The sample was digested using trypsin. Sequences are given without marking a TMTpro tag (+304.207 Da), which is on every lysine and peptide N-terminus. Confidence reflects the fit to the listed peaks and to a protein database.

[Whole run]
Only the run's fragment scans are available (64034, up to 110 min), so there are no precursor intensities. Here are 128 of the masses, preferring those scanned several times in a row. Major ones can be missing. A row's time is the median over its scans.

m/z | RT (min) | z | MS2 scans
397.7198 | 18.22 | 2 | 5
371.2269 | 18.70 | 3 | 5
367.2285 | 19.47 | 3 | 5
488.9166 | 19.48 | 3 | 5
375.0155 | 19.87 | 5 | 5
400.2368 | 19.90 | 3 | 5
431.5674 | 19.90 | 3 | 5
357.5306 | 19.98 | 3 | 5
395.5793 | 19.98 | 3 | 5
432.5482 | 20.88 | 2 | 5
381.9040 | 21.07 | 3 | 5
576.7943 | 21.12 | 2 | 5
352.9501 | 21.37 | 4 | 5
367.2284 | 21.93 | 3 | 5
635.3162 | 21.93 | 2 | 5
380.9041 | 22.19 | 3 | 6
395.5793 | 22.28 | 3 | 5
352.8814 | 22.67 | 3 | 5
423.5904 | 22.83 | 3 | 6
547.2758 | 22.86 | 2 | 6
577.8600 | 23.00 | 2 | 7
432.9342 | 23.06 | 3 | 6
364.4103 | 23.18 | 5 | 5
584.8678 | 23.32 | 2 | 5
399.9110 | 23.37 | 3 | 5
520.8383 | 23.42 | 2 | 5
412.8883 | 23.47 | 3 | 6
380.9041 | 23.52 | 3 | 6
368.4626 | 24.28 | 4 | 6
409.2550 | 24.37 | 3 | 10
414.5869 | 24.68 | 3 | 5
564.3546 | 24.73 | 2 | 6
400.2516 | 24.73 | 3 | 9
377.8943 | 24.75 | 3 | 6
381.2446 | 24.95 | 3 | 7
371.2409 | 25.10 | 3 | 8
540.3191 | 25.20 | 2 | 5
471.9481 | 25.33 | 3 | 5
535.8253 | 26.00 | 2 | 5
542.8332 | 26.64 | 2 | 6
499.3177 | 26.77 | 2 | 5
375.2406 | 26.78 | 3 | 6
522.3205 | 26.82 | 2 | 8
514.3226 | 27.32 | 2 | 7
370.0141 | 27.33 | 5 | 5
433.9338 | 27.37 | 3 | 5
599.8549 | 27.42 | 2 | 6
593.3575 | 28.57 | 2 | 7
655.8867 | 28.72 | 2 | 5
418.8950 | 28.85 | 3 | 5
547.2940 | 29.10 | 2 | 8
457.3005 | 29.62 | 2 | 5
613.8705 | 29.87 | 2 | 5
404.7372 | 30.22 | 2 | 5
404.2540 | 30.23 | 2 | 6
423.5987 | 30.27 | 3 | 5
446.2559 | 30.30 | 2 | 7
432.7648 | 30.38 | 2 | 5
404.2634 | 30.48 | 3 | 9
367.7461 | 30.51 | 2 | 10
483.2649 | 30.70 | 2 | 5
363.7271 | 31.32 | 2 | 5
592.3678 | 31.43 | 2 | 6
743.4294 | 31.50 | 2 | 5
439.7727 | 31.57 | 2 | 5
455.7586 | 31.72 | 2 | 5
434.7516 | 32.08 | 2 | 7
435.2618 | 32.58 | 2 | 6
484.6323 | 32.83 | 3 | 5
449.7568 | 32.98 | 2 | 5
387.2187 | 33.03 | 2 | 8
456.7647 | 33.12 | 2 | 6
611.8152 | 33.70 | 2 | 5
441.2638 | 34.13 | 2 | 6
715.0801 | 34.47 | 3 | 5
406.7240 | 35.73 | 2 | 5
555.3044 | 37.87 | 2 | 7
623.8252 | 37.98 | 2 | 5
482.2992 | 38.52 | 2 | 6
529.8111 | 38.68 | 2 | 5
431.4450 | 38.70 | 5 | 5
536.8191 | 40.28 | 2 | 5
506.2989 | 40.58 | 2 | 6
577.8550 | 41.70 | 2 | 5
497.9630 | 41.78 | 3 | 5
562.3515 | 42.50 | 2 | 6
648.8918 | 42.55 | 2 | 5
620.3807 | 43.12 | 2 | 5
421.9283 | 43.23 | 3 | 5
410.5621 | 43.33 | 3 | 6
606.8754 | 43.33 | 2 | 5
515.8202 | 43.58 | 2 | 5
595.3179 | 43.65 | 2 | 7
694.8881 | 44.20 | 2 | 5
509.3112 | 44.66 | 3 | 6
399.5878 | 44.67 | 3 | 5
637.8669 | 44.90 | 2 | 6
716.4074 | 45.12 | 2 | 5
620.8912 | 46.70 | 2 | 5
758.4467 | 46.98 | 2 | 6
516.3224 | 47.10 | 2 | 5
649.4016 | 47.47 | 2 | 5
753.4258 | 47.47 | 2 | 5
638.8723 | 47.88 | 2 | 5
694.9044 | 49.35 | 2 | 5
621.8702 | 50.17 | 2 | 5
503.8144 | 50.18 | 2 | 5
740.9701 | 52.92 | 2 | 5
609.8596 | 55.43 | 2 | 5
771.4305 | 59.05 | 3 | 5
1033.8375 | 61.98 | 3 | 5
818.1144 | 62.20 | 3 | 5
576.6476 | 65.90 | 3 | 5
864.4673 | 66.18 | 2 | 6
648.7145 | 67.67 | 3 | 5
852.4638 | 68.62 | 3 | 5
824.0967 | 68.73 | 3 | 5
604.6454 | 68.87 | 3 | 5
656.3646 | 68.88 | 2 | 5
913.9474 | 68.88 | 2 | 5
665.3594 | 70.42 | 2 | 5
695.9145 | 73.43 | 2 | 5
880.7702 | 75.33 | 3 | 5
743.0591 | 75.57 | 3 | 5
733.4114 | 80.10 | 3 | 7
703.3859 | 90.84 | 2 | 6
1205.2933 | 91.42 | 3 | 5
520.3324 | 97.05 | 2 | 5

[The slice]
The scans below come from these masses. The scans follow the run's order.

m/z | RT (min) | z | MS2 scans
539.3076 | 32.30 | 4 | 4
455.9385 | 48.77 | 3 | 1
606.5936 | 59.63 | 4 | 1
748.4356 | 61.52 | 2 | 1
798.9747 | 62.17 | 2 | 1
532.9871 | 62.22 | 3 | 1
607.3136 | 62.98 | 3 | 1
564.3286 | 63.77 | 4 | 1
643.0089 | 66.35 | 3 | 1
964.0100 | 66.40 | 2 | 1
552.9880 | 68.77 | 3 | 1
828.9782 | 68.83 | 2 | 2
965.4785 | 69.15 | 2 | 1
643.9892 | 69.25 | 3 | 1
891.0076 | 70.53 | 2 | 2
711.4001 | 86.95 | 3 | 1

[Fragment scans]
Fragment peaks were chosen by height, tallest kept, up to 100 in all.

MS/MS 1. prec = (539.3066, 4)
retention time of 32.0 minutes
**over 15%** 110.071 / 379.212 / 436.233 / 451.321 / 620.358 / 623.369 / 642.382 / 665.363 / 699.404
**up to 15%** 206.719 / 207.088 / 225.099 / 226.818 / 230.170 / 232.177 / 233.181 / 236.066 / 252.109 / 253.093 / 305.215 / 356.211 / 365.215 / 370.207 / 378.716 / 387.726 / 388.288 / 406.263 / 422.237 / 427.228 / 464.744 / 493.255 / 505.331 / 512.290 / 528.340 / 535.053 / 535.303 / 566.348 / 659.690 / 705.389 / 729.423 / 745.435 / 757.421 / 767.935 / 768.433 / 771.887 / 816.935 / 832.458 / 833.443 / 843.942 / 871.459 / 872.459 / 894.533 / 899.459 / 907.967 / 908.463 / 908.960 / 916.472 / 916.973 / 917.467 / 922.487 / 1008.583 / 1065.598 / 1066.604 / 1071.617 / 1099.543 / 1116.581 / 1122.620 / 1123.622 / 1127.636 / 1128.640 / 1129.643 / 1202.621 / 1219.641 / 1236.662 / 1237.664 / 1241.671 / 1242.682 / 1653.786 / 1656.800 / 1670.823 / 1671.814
Sequence: TVDHNGGNKGDK (prob. 99%)
Peak labels: 110.07 (immonium H) | 225.10 (internal-DH-CO) | 252.11 (internal-HN) | 253.09 (internal-DH) | 305.22 (tag ion) | 370.21 (b4-H2O^2) | 379.21 (b4^2) | 406.26 (b1) | 427.23 (b5-H2O^2) | 436.23 (b5^2) | 451.32 (y1) | 464.74 (b6^2) | 493.26 (b7^2) | 505.33 (b2) | 512.29 (y9^3) | 528.34 (y4^2) | 535.05 (precursor-NH3^4) | 535.30 (precursor-NH3^4 isotope) | 566.35 (y2) | 620.36 (b3) | 623.37 (y3) | 642.38 (y7^2) | 699.40 (y8^2) | 729.42 (a4) | 757.42 (b4) | 767.94 (y9^2) | 768.43 (y9^2 isotope) | 816.94 (y10-NH3^2) | 843.94 (b11-NH3^2) | 871.46 (b5) | 1099.54 (b8)

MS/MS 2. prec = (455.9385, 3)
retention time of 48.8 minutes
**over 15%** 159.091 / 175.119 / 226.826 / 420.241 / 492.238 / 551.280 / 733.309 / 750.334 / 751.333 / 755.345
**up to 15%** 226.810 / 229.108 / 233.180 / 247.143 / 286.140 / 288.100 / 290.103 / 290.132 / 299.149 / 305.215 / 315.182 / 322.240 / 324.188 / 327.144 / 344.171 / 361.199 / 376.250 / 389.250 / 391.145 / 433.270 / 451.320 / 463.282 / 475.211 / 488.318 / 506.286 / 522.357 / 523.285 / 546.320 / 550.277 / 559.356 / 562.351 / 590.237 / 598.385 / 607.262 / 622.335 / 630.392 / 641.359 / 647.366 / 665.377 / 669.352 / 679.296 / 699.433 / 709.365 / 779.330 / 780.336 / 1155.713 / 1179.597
Sequence: ASTTAAAVTLR (prob. 90%)
Peak labels: 175.12 (y1) | 305.22 (tag ion) | 376.25 (b1) | 389.25 (y3) | 463.28 (b2) | 488.32 (y4) | 546.32 (b3-H2O) | 559.36 (y5) | 630.39 (y6) | 647.37 (b4-H2O) | 665.38 (b4)

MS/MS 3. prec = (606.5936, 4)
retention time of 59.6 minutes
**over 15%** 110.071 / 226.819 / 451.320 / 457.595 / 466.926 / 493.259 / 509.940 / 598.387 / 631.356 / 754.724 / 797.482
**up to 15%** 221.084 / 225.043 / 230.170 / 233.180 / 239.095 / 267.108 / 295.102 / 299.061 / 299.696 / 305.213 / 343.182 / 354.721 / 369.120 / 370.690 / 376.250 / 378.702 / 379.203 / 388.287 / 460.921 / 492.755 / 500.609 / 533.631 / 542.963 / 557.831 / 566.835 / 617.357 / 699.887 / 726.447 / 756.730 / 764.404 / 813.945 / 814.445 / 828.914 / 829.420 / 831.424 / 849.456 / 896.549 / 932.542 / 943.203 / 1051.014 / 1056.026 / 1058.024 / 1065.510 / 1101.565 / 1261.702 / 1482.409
Sequence: RLAGETLSEHEVAQFK (prob. 99%)
Peak labels: 110.07 (immonium H) | 267.11 (internal-EH) | 299.70 (y2^2) | 305.21 (tag ion) | 451.32 (y1) | 466.93 (b10^3) | 509.94 (b11^3) | 542.96 (b12^3) | 557.83 (b8-H2O^2) | 566.84 (b8^2) | 598.39 (y2) | 631.36 (b9^2) | 699.89 (b10^2) | 726.45 (y3) | 764.40 (b11^2) | 797.48 (y4) | 813.95 (b12^2) | 814.45 (b12^2 isotope) | 849.46 (b13^2) | 896.55 (y5) | 932.54 (b6) | 1261.70 (b9)

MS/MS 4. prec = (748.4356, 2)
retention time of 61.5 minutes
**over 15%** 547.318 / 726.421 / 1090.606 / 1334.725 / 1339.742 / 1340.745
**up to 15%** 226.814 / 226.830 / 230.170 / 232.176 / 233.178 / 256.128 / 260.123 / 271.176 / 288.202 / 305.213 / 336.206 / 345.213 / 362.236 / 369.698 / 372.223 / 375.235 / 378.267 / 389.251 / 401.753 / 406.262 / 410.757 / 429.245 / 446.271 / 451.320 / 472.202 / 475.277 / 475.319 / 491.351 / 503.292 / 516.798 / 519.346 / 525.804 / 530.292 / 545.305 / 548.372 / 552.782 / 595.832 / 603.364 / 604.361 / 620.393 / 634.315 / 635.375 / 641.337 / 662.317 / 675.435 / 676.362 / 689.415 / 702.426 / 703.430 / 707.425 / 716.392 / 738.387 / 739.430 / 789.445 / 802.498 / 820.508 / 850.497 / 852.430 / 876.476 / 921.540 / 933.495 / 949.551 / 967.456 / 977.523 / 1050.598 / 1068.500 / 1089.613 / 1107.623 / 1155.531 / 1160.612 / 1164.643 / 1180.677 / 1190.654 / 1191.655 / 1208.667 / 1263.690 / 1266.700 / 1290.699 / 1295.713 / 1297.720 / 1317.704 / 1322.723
Sequence: TITSLETGTIR (prob. 99%)
Peak labels: 260.12 (internal-TGT) | 271.18 (y2-NH3) | 288.20 (y2) | 305.21 (tag ion) | 372.22 (y3-NH3) | 378.27 (a1) | 389.25 (y3) | 406.26 (b1) | 429.25 (y4-NH3) | 446.27 (y4) | 491.35 (a2) | 519.35 (b2) | 530.29 (y5-NH3) | 547.32 (y5) | 620.39 (b3) | 676.36 (y6) | 689.42 (b4-H2O) | 707.43 (b4) | 739.43 (precursor-H2O^2) | 789.45 (y7) | 802.50 (b5-H2O) | 820.51 (b5) | 876.48 (y8) | 949.55 (b6) | 977.52 (y9) | 1050.60 (b7) | 1089.61 (b8-H2O) | 1090.61 (y10) | 1107.62 (b8) | 1180.68 (a9) | 1190.65 (b9-H2O) | 1208.67 (b9)

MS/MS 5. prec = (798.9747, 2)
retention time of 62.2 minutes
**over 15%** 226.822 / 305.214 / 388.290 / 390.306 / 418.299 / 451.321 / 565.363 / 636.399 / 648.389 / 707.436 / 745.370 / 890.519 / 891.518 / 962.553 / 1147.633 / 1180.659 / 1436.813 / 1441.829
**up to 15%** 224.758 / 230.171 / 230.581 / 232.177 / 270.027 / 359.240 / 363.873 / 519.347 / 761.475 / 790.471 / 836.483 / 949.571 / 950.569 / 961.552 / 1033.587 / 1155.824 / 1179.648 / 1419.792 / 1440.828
Sequence: ITELEAANK (prob. 99%)
Peak labels: 305.21 (tag ion) | 390.31 (a1) | 418.30 (b1) | 451.32 (y1) | 519.35 (b2) | 565.36 (y2) | 636.40 (y3) | 648.39 (b3) | 707.44 (y4) | 761.48 (b4) | 790.47 (precursor-NH3^2) | 836.48 (y5) | 890.52 (b5) | 891.52 (b5 isotope) | 949.57 (y6) | 961.55 (b6) | 962.55 (b6 isotope) | 1179.65 (y8)

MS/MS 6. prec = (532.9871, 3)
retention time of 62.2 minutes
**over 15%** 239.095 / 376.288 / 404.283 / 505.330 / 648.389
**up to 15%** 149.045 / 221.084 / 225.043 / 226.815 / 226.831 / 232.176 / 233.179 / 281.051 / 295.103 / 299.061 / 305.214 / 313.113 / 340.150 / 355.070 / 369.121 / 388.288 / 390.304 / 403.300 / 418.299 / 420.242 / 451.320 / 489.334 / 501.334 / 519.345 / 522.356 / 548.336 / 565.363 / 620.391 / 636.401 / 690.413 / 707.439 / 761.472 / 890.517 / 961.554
The same neutral mass as scan 5, in a different charge state and at about the same time. Shared peaks include that scan's b3, b4, b5, b6, y1, y2, y3 and y4.
Sequence: ITELEAANK (prob. 99%)
Peak labels: 305.21 (tag ion) | 390.30 (a1) | 418.30 (b1) | 451.32 (y1) | 501.33 (b2-H2O) | 519.35 (b2) | 548.34 (y2-NH3) | 565.36 (y2) | 620.39 (a3) | 636.40 (y3) | 648.39 (b3) | 690.41 (y4-NH3) | 707.44 (y4) | 761.47 (b4) | 890.52 (b5) | 961.55 (b6)

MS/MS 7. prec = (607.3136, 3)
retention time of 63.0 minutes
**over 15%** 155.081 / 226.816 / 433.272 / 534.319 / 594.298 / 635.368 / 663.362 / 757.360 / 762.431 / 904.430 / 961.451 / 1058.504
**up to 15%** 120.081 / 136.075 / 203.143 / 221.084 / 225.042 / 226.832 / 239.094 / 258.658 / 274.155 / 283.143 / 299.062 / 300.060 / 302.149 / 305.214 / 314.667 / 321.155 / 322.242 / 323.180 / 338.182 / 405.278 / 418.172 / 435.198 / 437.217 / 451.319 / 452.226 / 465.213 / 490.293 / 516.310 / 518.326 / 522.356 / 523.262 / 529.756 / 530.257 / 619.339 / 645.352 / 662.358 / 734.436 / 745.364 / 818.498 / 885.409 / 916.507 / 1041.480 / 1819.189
Sequence: QTEVPGFYAANYR (prob. 99%)
Peak labels: 120.08 (immonium F) | 136.08 (immonium Y) | 155.08 (internal-PG) | 302.15 (internal-PGF) | 305.21 (tag ion) | 321.16 (y2-NH3) | 338.18 (y2) | 405.28 (a1) | 433.27 (b1) | 435.20 (y3-NH3) | 452.23 (y3) | 465.21 (internal-PGFY) | 516.31 (b2-H2O) | 523.26 (y4) | 529.76 (y9^2) | 530.26 (y9^2 isotope) | 534.32 (b2) | 594.30 (y5) | 635.37 (a3) | 645.35 (b3-H2O) | 663.36 (b3) | 734.44 (a4) | 757.36 (y6) | 762.43 (b4) | 904.43 (y7) | 916.51 (b6) | 961.45 (y8) | 1041.48 (y9-NH3) | 1058.50 (y9)

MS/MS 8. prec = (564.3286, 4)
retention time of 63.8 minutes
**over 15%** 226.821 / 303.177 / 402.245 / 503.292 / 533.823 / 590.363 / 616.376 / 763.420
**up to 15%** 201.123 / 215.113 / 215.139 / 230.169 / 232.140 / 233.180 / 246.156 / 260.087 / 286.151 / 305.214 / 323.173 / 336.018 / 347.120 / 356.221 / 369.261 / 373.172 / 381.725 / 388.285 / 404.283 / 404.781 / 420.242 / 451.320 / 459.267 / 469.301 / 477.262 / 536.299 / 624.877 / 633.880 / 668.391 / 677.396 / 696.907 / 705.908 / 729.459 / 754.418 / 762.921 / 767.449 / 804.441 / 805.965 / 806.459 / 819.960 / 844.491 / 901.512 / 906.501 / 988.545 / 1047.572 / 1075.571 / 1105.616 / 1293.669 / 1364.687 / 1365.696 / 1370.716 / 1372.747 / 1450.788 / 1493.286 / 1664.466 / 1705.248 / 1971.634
Sequence: KAEEISSGDLITVAGR (prob. 99%)
Peak labels: 201.12 (internal-IS) | 215.11 (y2-NH3) | 215.14 (internal-IT) | 232.14 (y2) | 260.09 (internal-SGD) | 286.15 (y3-NH3) | 303.18 (y3) | 305.21 (tag ion) | 347.12 (internal-SSGD) | 369.26 (b1^2) | 373.17 (internal-SGDL) | 402.25 (y4) | 404.78 (b2^2) | 469.30 (b3^2) | 503.29 (y5) | 533.82 (b4^2) | 590.36 (b5^2) | 616.38 (y6) | 624.88 (b6-H2O^2) | 633.88 (b6^2) | 668.39 (b7-H2O^2) | 677.40 (b7^2) | 696.91 (b8-H2O^2) | 705.91 (b8^2) | 729.46 (y7) | 754.42 (b9-H2O^2) | 763.42 (b9^2) | 819.96 (b10^2) | 844.49 (y8) | 901.51 (y9) | 988.55 (y10) | 1075.57 (y11)

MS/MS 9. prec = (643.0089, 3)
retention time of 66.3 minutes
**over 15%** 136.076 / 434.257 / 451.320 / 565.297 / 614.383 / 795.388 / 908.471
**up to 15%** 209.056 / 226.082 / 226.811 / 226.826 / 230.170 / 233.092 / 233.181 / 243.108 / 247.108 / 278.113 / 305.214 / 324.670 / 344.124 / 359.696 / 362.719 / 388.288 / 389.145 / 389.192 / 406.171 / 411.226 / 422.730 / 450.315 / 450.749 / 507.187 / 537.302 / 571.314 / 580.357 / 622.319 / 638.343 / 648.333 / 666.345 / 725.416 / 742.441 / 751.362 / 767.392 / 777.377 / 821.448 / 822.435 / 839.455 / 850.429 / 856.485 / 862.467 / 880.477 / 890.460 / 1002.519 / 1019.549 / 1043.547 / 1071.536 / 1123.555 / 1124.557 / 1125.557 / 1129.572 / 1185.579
Sequence: EMTEIYNQYK (prob. 99%)
Peak labels: 136.08 (immonium Y) | 243.11 (internal-NQ) | 278.11 (internal-YN) | 305.21 (tag ion) | 406.17 (internal-YNQ) | 434.26 (b1) | 451.32 (y1) | 537.30 (a2) | 565.30 (b2) | 614.38 (y2) | 648.33 (b3-H2O) | 666.35 (b3) | 725.42 (y3-NH3) | 742.44 (y3) | 767.39 (a4) | 777.38 (b4-H2O) | 795.39 (b4) | 839.46 (y4-NH3) | 856.49 (y4) | 880.48 (a5) | 890.46 (b5-H2O) | 908.47 (b5) | 1002.52 (y5-NH3) | 1019.55 (y5) | 1043.55 (a6) | 1071.54 (b6) | 1185.58 (b7)

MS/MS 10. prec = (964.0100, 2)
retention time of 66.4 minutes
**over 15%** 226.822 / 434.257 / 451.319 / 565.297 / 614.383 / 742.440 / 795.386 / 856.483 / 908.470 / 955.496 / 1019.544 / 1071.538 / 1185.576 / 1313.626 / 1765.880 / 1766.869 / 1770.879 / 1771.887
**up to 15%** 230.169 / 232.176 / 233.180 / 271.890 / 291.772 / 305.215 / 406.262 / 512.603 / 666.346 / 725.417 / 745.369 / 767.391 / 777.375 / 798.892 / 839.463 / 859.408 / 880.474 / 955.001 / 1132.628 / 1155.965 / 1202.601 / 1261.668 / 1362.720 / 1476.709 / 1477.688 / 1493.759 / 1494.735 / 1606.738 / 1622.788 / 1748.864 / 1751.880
The same neutral mass as scan 9, in a different charge state and at about the same time. Shared peaks include scan 9's b5, b6, b7, y1, y2, y3, y4 and y5.
Sequence: EMTEIYNQYK (prob. 99%)
Peak labels: 305.22 (tag ion) | 406.26 (a1) | 434.26 (b1) | 451.32 (y1) | 565.30 (b2) | 614.38 (y2) | 666.35 (b3) | 725.42 (y3-NH3) | 742.44 (y3) | 767.39 (a4) | 777.38 (b4-H2O) | 795.39 (b4) | 839.46 (y4-NH3) | 856.48 (y4) | 880.47 (a5) | 908.47 (b5) | 955.00 (precursor-H2O^2) | 955.50 (precursor-NH3^2) | 1019.54 (y5) | 1071.54 (b6) | 1132.63 (y6) | 1185.58 (b7) | 1261.67 (y7) | 1313.63 (b8) | 1362.72 (y8) | 1476.71 (b9) | 1493.76 (y9)

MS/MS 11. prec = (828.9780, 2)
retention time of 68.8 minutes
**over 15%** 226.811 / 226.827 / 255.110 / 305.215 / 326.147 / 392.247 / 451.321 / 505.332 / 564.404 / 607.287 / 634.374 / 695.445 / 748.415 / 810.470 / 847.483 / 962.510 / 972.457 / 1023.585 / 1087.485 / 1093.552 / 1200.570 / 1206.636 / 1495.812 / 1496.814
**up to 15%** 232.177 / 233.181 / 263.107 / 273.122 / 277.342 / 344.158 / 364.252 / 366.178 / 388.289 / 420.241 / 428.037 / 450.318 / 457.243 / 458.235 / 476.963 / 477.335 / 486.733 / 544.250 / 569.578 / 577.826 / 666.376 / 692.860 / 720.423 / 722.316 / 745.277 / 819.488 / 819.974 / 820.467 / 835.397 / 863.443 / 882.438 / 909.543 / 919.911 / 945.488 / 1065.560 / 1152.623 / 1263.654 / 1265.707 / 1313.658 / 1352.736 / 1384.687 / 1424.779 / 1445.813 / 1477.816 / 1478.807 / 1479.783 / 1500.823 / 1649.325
Sequence: SIENVDMLK (prob. 99%)
Peak labels: 305.22 (tag ion) | 364.25 (a1) | 392.25 (b1) | 451.32 (y1) | 477.34 (a2) | 505.33 (b2) | 564.40 (y2) | 634.37 (b3) | 695.45 (y3) | 720.42 (a4) | 748.42 (b4) | 810.47 (y4) | 819.49 (a5) | 819.97 (precursor-H2O^2) | 820.47 (precursor-NH3^2) | 847.48 (b5) | 909.54 (y5) | 945.49 (b6-NH3) | 962.51 (b6) | 1023.59 (y6) | 1065.56 (a7) | 1093.55 (b7) | 1152.62 (y7) | 1206.64 (b8) | 1265.71 (y8)

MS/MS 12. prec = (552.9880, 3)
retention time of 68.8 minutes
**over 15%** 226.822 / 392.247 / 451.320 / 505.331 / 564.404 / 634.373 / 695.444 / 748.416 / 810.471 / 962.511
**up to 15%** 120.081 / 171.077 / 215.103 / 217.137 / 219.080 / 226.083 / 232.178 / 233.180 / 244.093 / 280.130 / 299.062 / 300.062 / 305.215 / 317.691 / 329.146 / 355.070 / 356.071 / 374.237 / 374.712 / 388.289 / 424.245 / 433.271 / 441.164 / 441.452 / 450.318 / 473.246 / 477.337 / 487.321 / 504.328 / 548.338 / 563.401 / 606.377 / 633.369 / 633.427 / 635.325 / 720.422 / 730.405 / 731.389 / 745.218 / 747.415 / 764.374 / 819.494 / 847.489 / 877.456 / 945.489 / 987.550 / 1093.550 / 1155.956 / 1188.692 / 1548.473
Same neutral mass as scan 11, in a different charge state and at about the same time. Recurring here: that scan's b4, b5, b6, b7, y1, y2, y3 and y4.
Sequence: SIENVDMLK (prob. 99%)
Peak labels: 215.10 (internal-VD) | 226.08 (internal-EN-H2O) | 244.09 (internal-EN) | 305.22 (tag ion) | 329.15 (internal-NVD) | 392.25 (b1) | 451.32 (y1) | 477.34 (a2) | 487.32 (b2-H2O) | 505.33 (b2) | 564.40 (y2) | 606.38 (a3) | 634.37 (b3) | 695.44 (y3) | 720.42 (a4) | 730.41 (b4-H2O) | 731.39 (b4-NH3) | 748.42 (b4) | 810.47 (y4) | 819.49 (a5) | 847.49 (b5) | 945.49 (b6-NH3) | 962.51 (b6) | 1093.55 (b7)

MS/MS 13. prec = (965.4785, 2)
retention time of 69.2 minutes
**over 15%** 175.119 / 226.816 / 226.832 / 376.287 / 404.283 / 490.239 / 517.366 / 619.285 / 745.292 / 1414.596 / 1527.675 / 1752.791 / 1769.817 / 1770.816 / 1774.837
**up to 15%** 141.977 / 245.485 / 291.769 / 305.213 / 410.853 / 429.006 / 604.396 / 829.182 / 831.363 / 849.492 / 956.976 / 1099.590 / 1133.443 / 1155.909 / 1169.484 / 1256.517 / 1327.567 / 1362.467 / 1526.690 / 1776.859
Sequence: VLSASSYSPDEWER (prob. 99%)
Peak labels: 175.12 (y1) | 305.21 (tag ion) | 376.29 (a1) | 404.28 (b1) | 490.24 (y3) | 517.37 (b2) | 604.40 (b3) | 619.29 (y4) | 831.36 (y6) | 849.49 (b6) | 956.98 (precursor-NH3^2) | 1099.59 (b8) | 1526.69 (y13)

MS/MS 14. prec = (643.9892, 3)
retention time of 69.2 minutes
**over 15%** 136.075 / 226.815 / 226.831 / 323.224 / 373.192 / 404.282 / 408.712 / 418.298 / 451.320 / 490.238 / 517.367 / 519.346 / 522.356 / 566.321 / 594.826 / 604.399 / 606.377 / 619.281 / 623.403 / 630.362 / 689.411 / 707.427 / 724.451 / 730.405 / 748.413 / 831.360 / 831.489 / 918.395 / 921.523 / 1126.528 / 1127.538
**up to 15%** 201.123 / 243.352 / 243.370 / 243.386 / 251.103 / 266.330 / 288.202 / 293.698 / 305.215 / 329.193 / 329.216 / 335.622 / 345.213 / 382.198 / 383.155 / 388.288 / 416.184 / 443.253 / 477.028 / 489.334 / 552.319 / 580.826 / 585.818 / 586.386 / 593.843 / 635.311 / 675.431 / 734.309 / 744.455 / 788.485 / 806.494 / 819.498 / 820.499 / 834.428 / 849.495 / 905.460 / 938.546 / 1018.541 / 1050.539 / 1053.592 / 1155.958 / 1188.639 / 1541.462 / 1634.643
The same neutral mass as scan 13, at another charge and at about the same time. The peaks in common include that scan's b1, b2, b3, b6, y3, y4 and y6.
Sequence: VLSASSYSPDEWER (prob. 99%)
Peak labels: 136.08 (immonium Y) | 305.22 (tag ion) | 404.28 (b1) | 416.18 (y6^2) | 490.24 (y3) | 517.37 (b2) | 586.39 (b3-H2O) | 604.40 (b3) | 619.28 (y4) | 675.43 (b4) | 734.31 (y5) | 744.46 (b5-H2O) | 831.36 (y6) | 831.49 (b6-H2O) | 849.50 (b6) | 918.40 (y7)

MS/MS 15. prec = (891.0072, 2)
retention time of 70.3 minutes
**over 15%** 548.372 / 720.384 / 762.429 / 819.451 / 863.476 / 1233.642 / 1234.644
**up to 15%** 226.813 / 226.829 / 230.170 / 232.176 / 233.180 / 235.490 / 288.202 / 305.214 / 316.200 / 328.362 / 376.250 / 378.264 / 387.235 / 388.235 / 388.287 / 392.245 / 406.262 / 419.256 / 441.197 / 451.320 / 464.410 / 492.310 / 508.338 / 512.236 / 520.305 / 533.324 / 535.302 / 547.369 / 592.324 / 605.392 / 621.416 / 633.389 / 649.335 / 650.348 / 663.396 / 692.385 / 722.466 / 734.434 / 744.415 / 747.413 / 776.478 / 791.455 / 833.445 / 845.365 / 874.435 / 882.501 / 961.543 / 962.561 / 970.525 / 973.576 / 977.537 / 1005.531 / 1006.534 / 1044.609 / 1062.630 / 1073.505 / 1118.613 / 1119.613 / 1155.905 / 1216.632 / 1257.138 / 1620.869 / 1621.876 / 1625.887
Sequence: TEGGAVWLDPK (prob. 99%)
Peak labels: 305.21 (tag ion) | 378.26 (a1) | 406.26 (b1) | 451.32 (y1) | 535.30 (b2) | 548.37 (y2) | 592.32 (b3) | 663.40 (y3) | 692.39 (a5) | 720.38 (b5) | 776.48 (y4) | 791.46 (a6) | 819.45 (b6) | 882.50 (precursor-NH3^2) | 962.56 (y5) | 977.54 (a7) | 1005.53 (b7) | 1006.53 (b7 isotope) | 1044.61 (y6-NH3) | 1118.61 (b8) | 1119.61 (b8 isotope) | 1233.64 (b9)

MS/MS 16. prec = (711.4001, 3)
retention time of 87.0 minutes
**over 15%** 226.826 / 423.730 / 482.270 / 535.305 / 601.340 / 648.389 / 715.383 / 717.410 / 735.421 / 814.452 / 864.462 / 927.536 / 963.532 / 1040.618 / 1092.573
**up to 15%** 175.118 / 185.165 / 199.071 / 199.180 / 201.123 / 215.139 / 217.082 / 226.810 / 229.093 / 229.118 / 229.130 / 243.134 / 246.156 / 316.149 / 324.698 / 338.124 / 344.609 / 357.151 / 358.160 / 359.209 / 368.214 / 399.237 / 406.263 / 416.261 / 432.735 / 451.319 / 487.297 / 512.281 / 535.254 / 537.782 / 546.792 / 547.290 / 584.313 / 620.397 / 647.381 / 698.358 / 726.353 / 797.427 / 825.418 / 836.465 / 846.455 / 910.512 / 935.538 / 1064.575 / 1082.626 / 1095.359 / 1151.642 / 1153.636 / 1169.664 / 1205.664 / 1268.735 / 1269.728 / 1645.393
Sequence: TEISEVEILVNNAGLAR (prob. 99%)
Peak labels: 175.12 (y1) | 199.07 (internal-SE-H2O) | 201.12 (internal-IS) | 215.14 (internal-EI-CO) | 217.08 (internal-SE) | 229.09 (internal-NN) | 229.12 (internal-EV) | 229.13 (y2-NH3) | 243.13 (internal-EI) | 246.16 (y2) | 316.15 (internal-SEV) | 357.15 (internal-NNAG) | 358.16 (internal-EVE) | 399.24 (y4-NH3) | 406.26 (b1) | 416.26 (y4) | 487.30 (y5) | 535.31 (b2) | 584.31 (y6-NH3) | 601.34 (y6) | 620.40 (a3) | 648.39 (b3) | 698.36 (y7-NH3) | 715.38 (y7) | 717.41 (b4-H2O) | 735.42 (b4) | 797.43 (y8-NH3) | 814.45 (y8) | 836.47 (a5) | 846.46 (b5-H2O) | 864.46 (b5) | 910.51 (y9-NH3) | 927.54 (y9) | 935.54 (a6) | 963.53 (b6) | 1040.62 (y10) | 1064.58 (a7) | 1092.57 (b7) | 1151.64 (y11-H2O) | 1169.66 (y11) | 1205.66 (b8) | 1268.74 (y12) | 1269.73 (y12 isotope)

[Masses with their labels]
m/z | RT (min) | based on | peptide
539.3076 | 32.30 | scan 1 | TVDHNGGNKGDK
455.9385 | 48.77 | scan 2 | ASTTAAAVTLR
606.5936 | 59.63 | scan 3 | RLAGETLSEHEVAQFK
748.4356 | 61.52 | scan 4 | TITSLETGTIR
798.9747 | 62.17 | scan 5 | ITELEAANK
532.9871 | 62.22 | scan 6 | ITELEAANK
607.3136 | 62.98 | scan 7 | QTEVPGFYAANYR
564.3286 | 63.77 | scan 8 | KAEEISSGDLITVAGR
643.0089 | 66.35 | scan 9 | EMTEIYNQYK
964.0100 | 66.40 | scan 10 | EMTEIYNQYK
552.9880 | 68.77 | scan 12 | SIENVDMLK
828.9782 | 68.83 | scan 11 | SIENVDMLK
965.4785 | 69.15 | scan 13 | VLSASSYSPDEWER
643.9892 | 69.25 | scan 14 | VLSASSYSPDEWER
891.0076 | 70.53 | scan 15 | TEGGAVWLDPK
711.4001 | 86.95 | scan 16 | TEISEVEILVNNAGLAR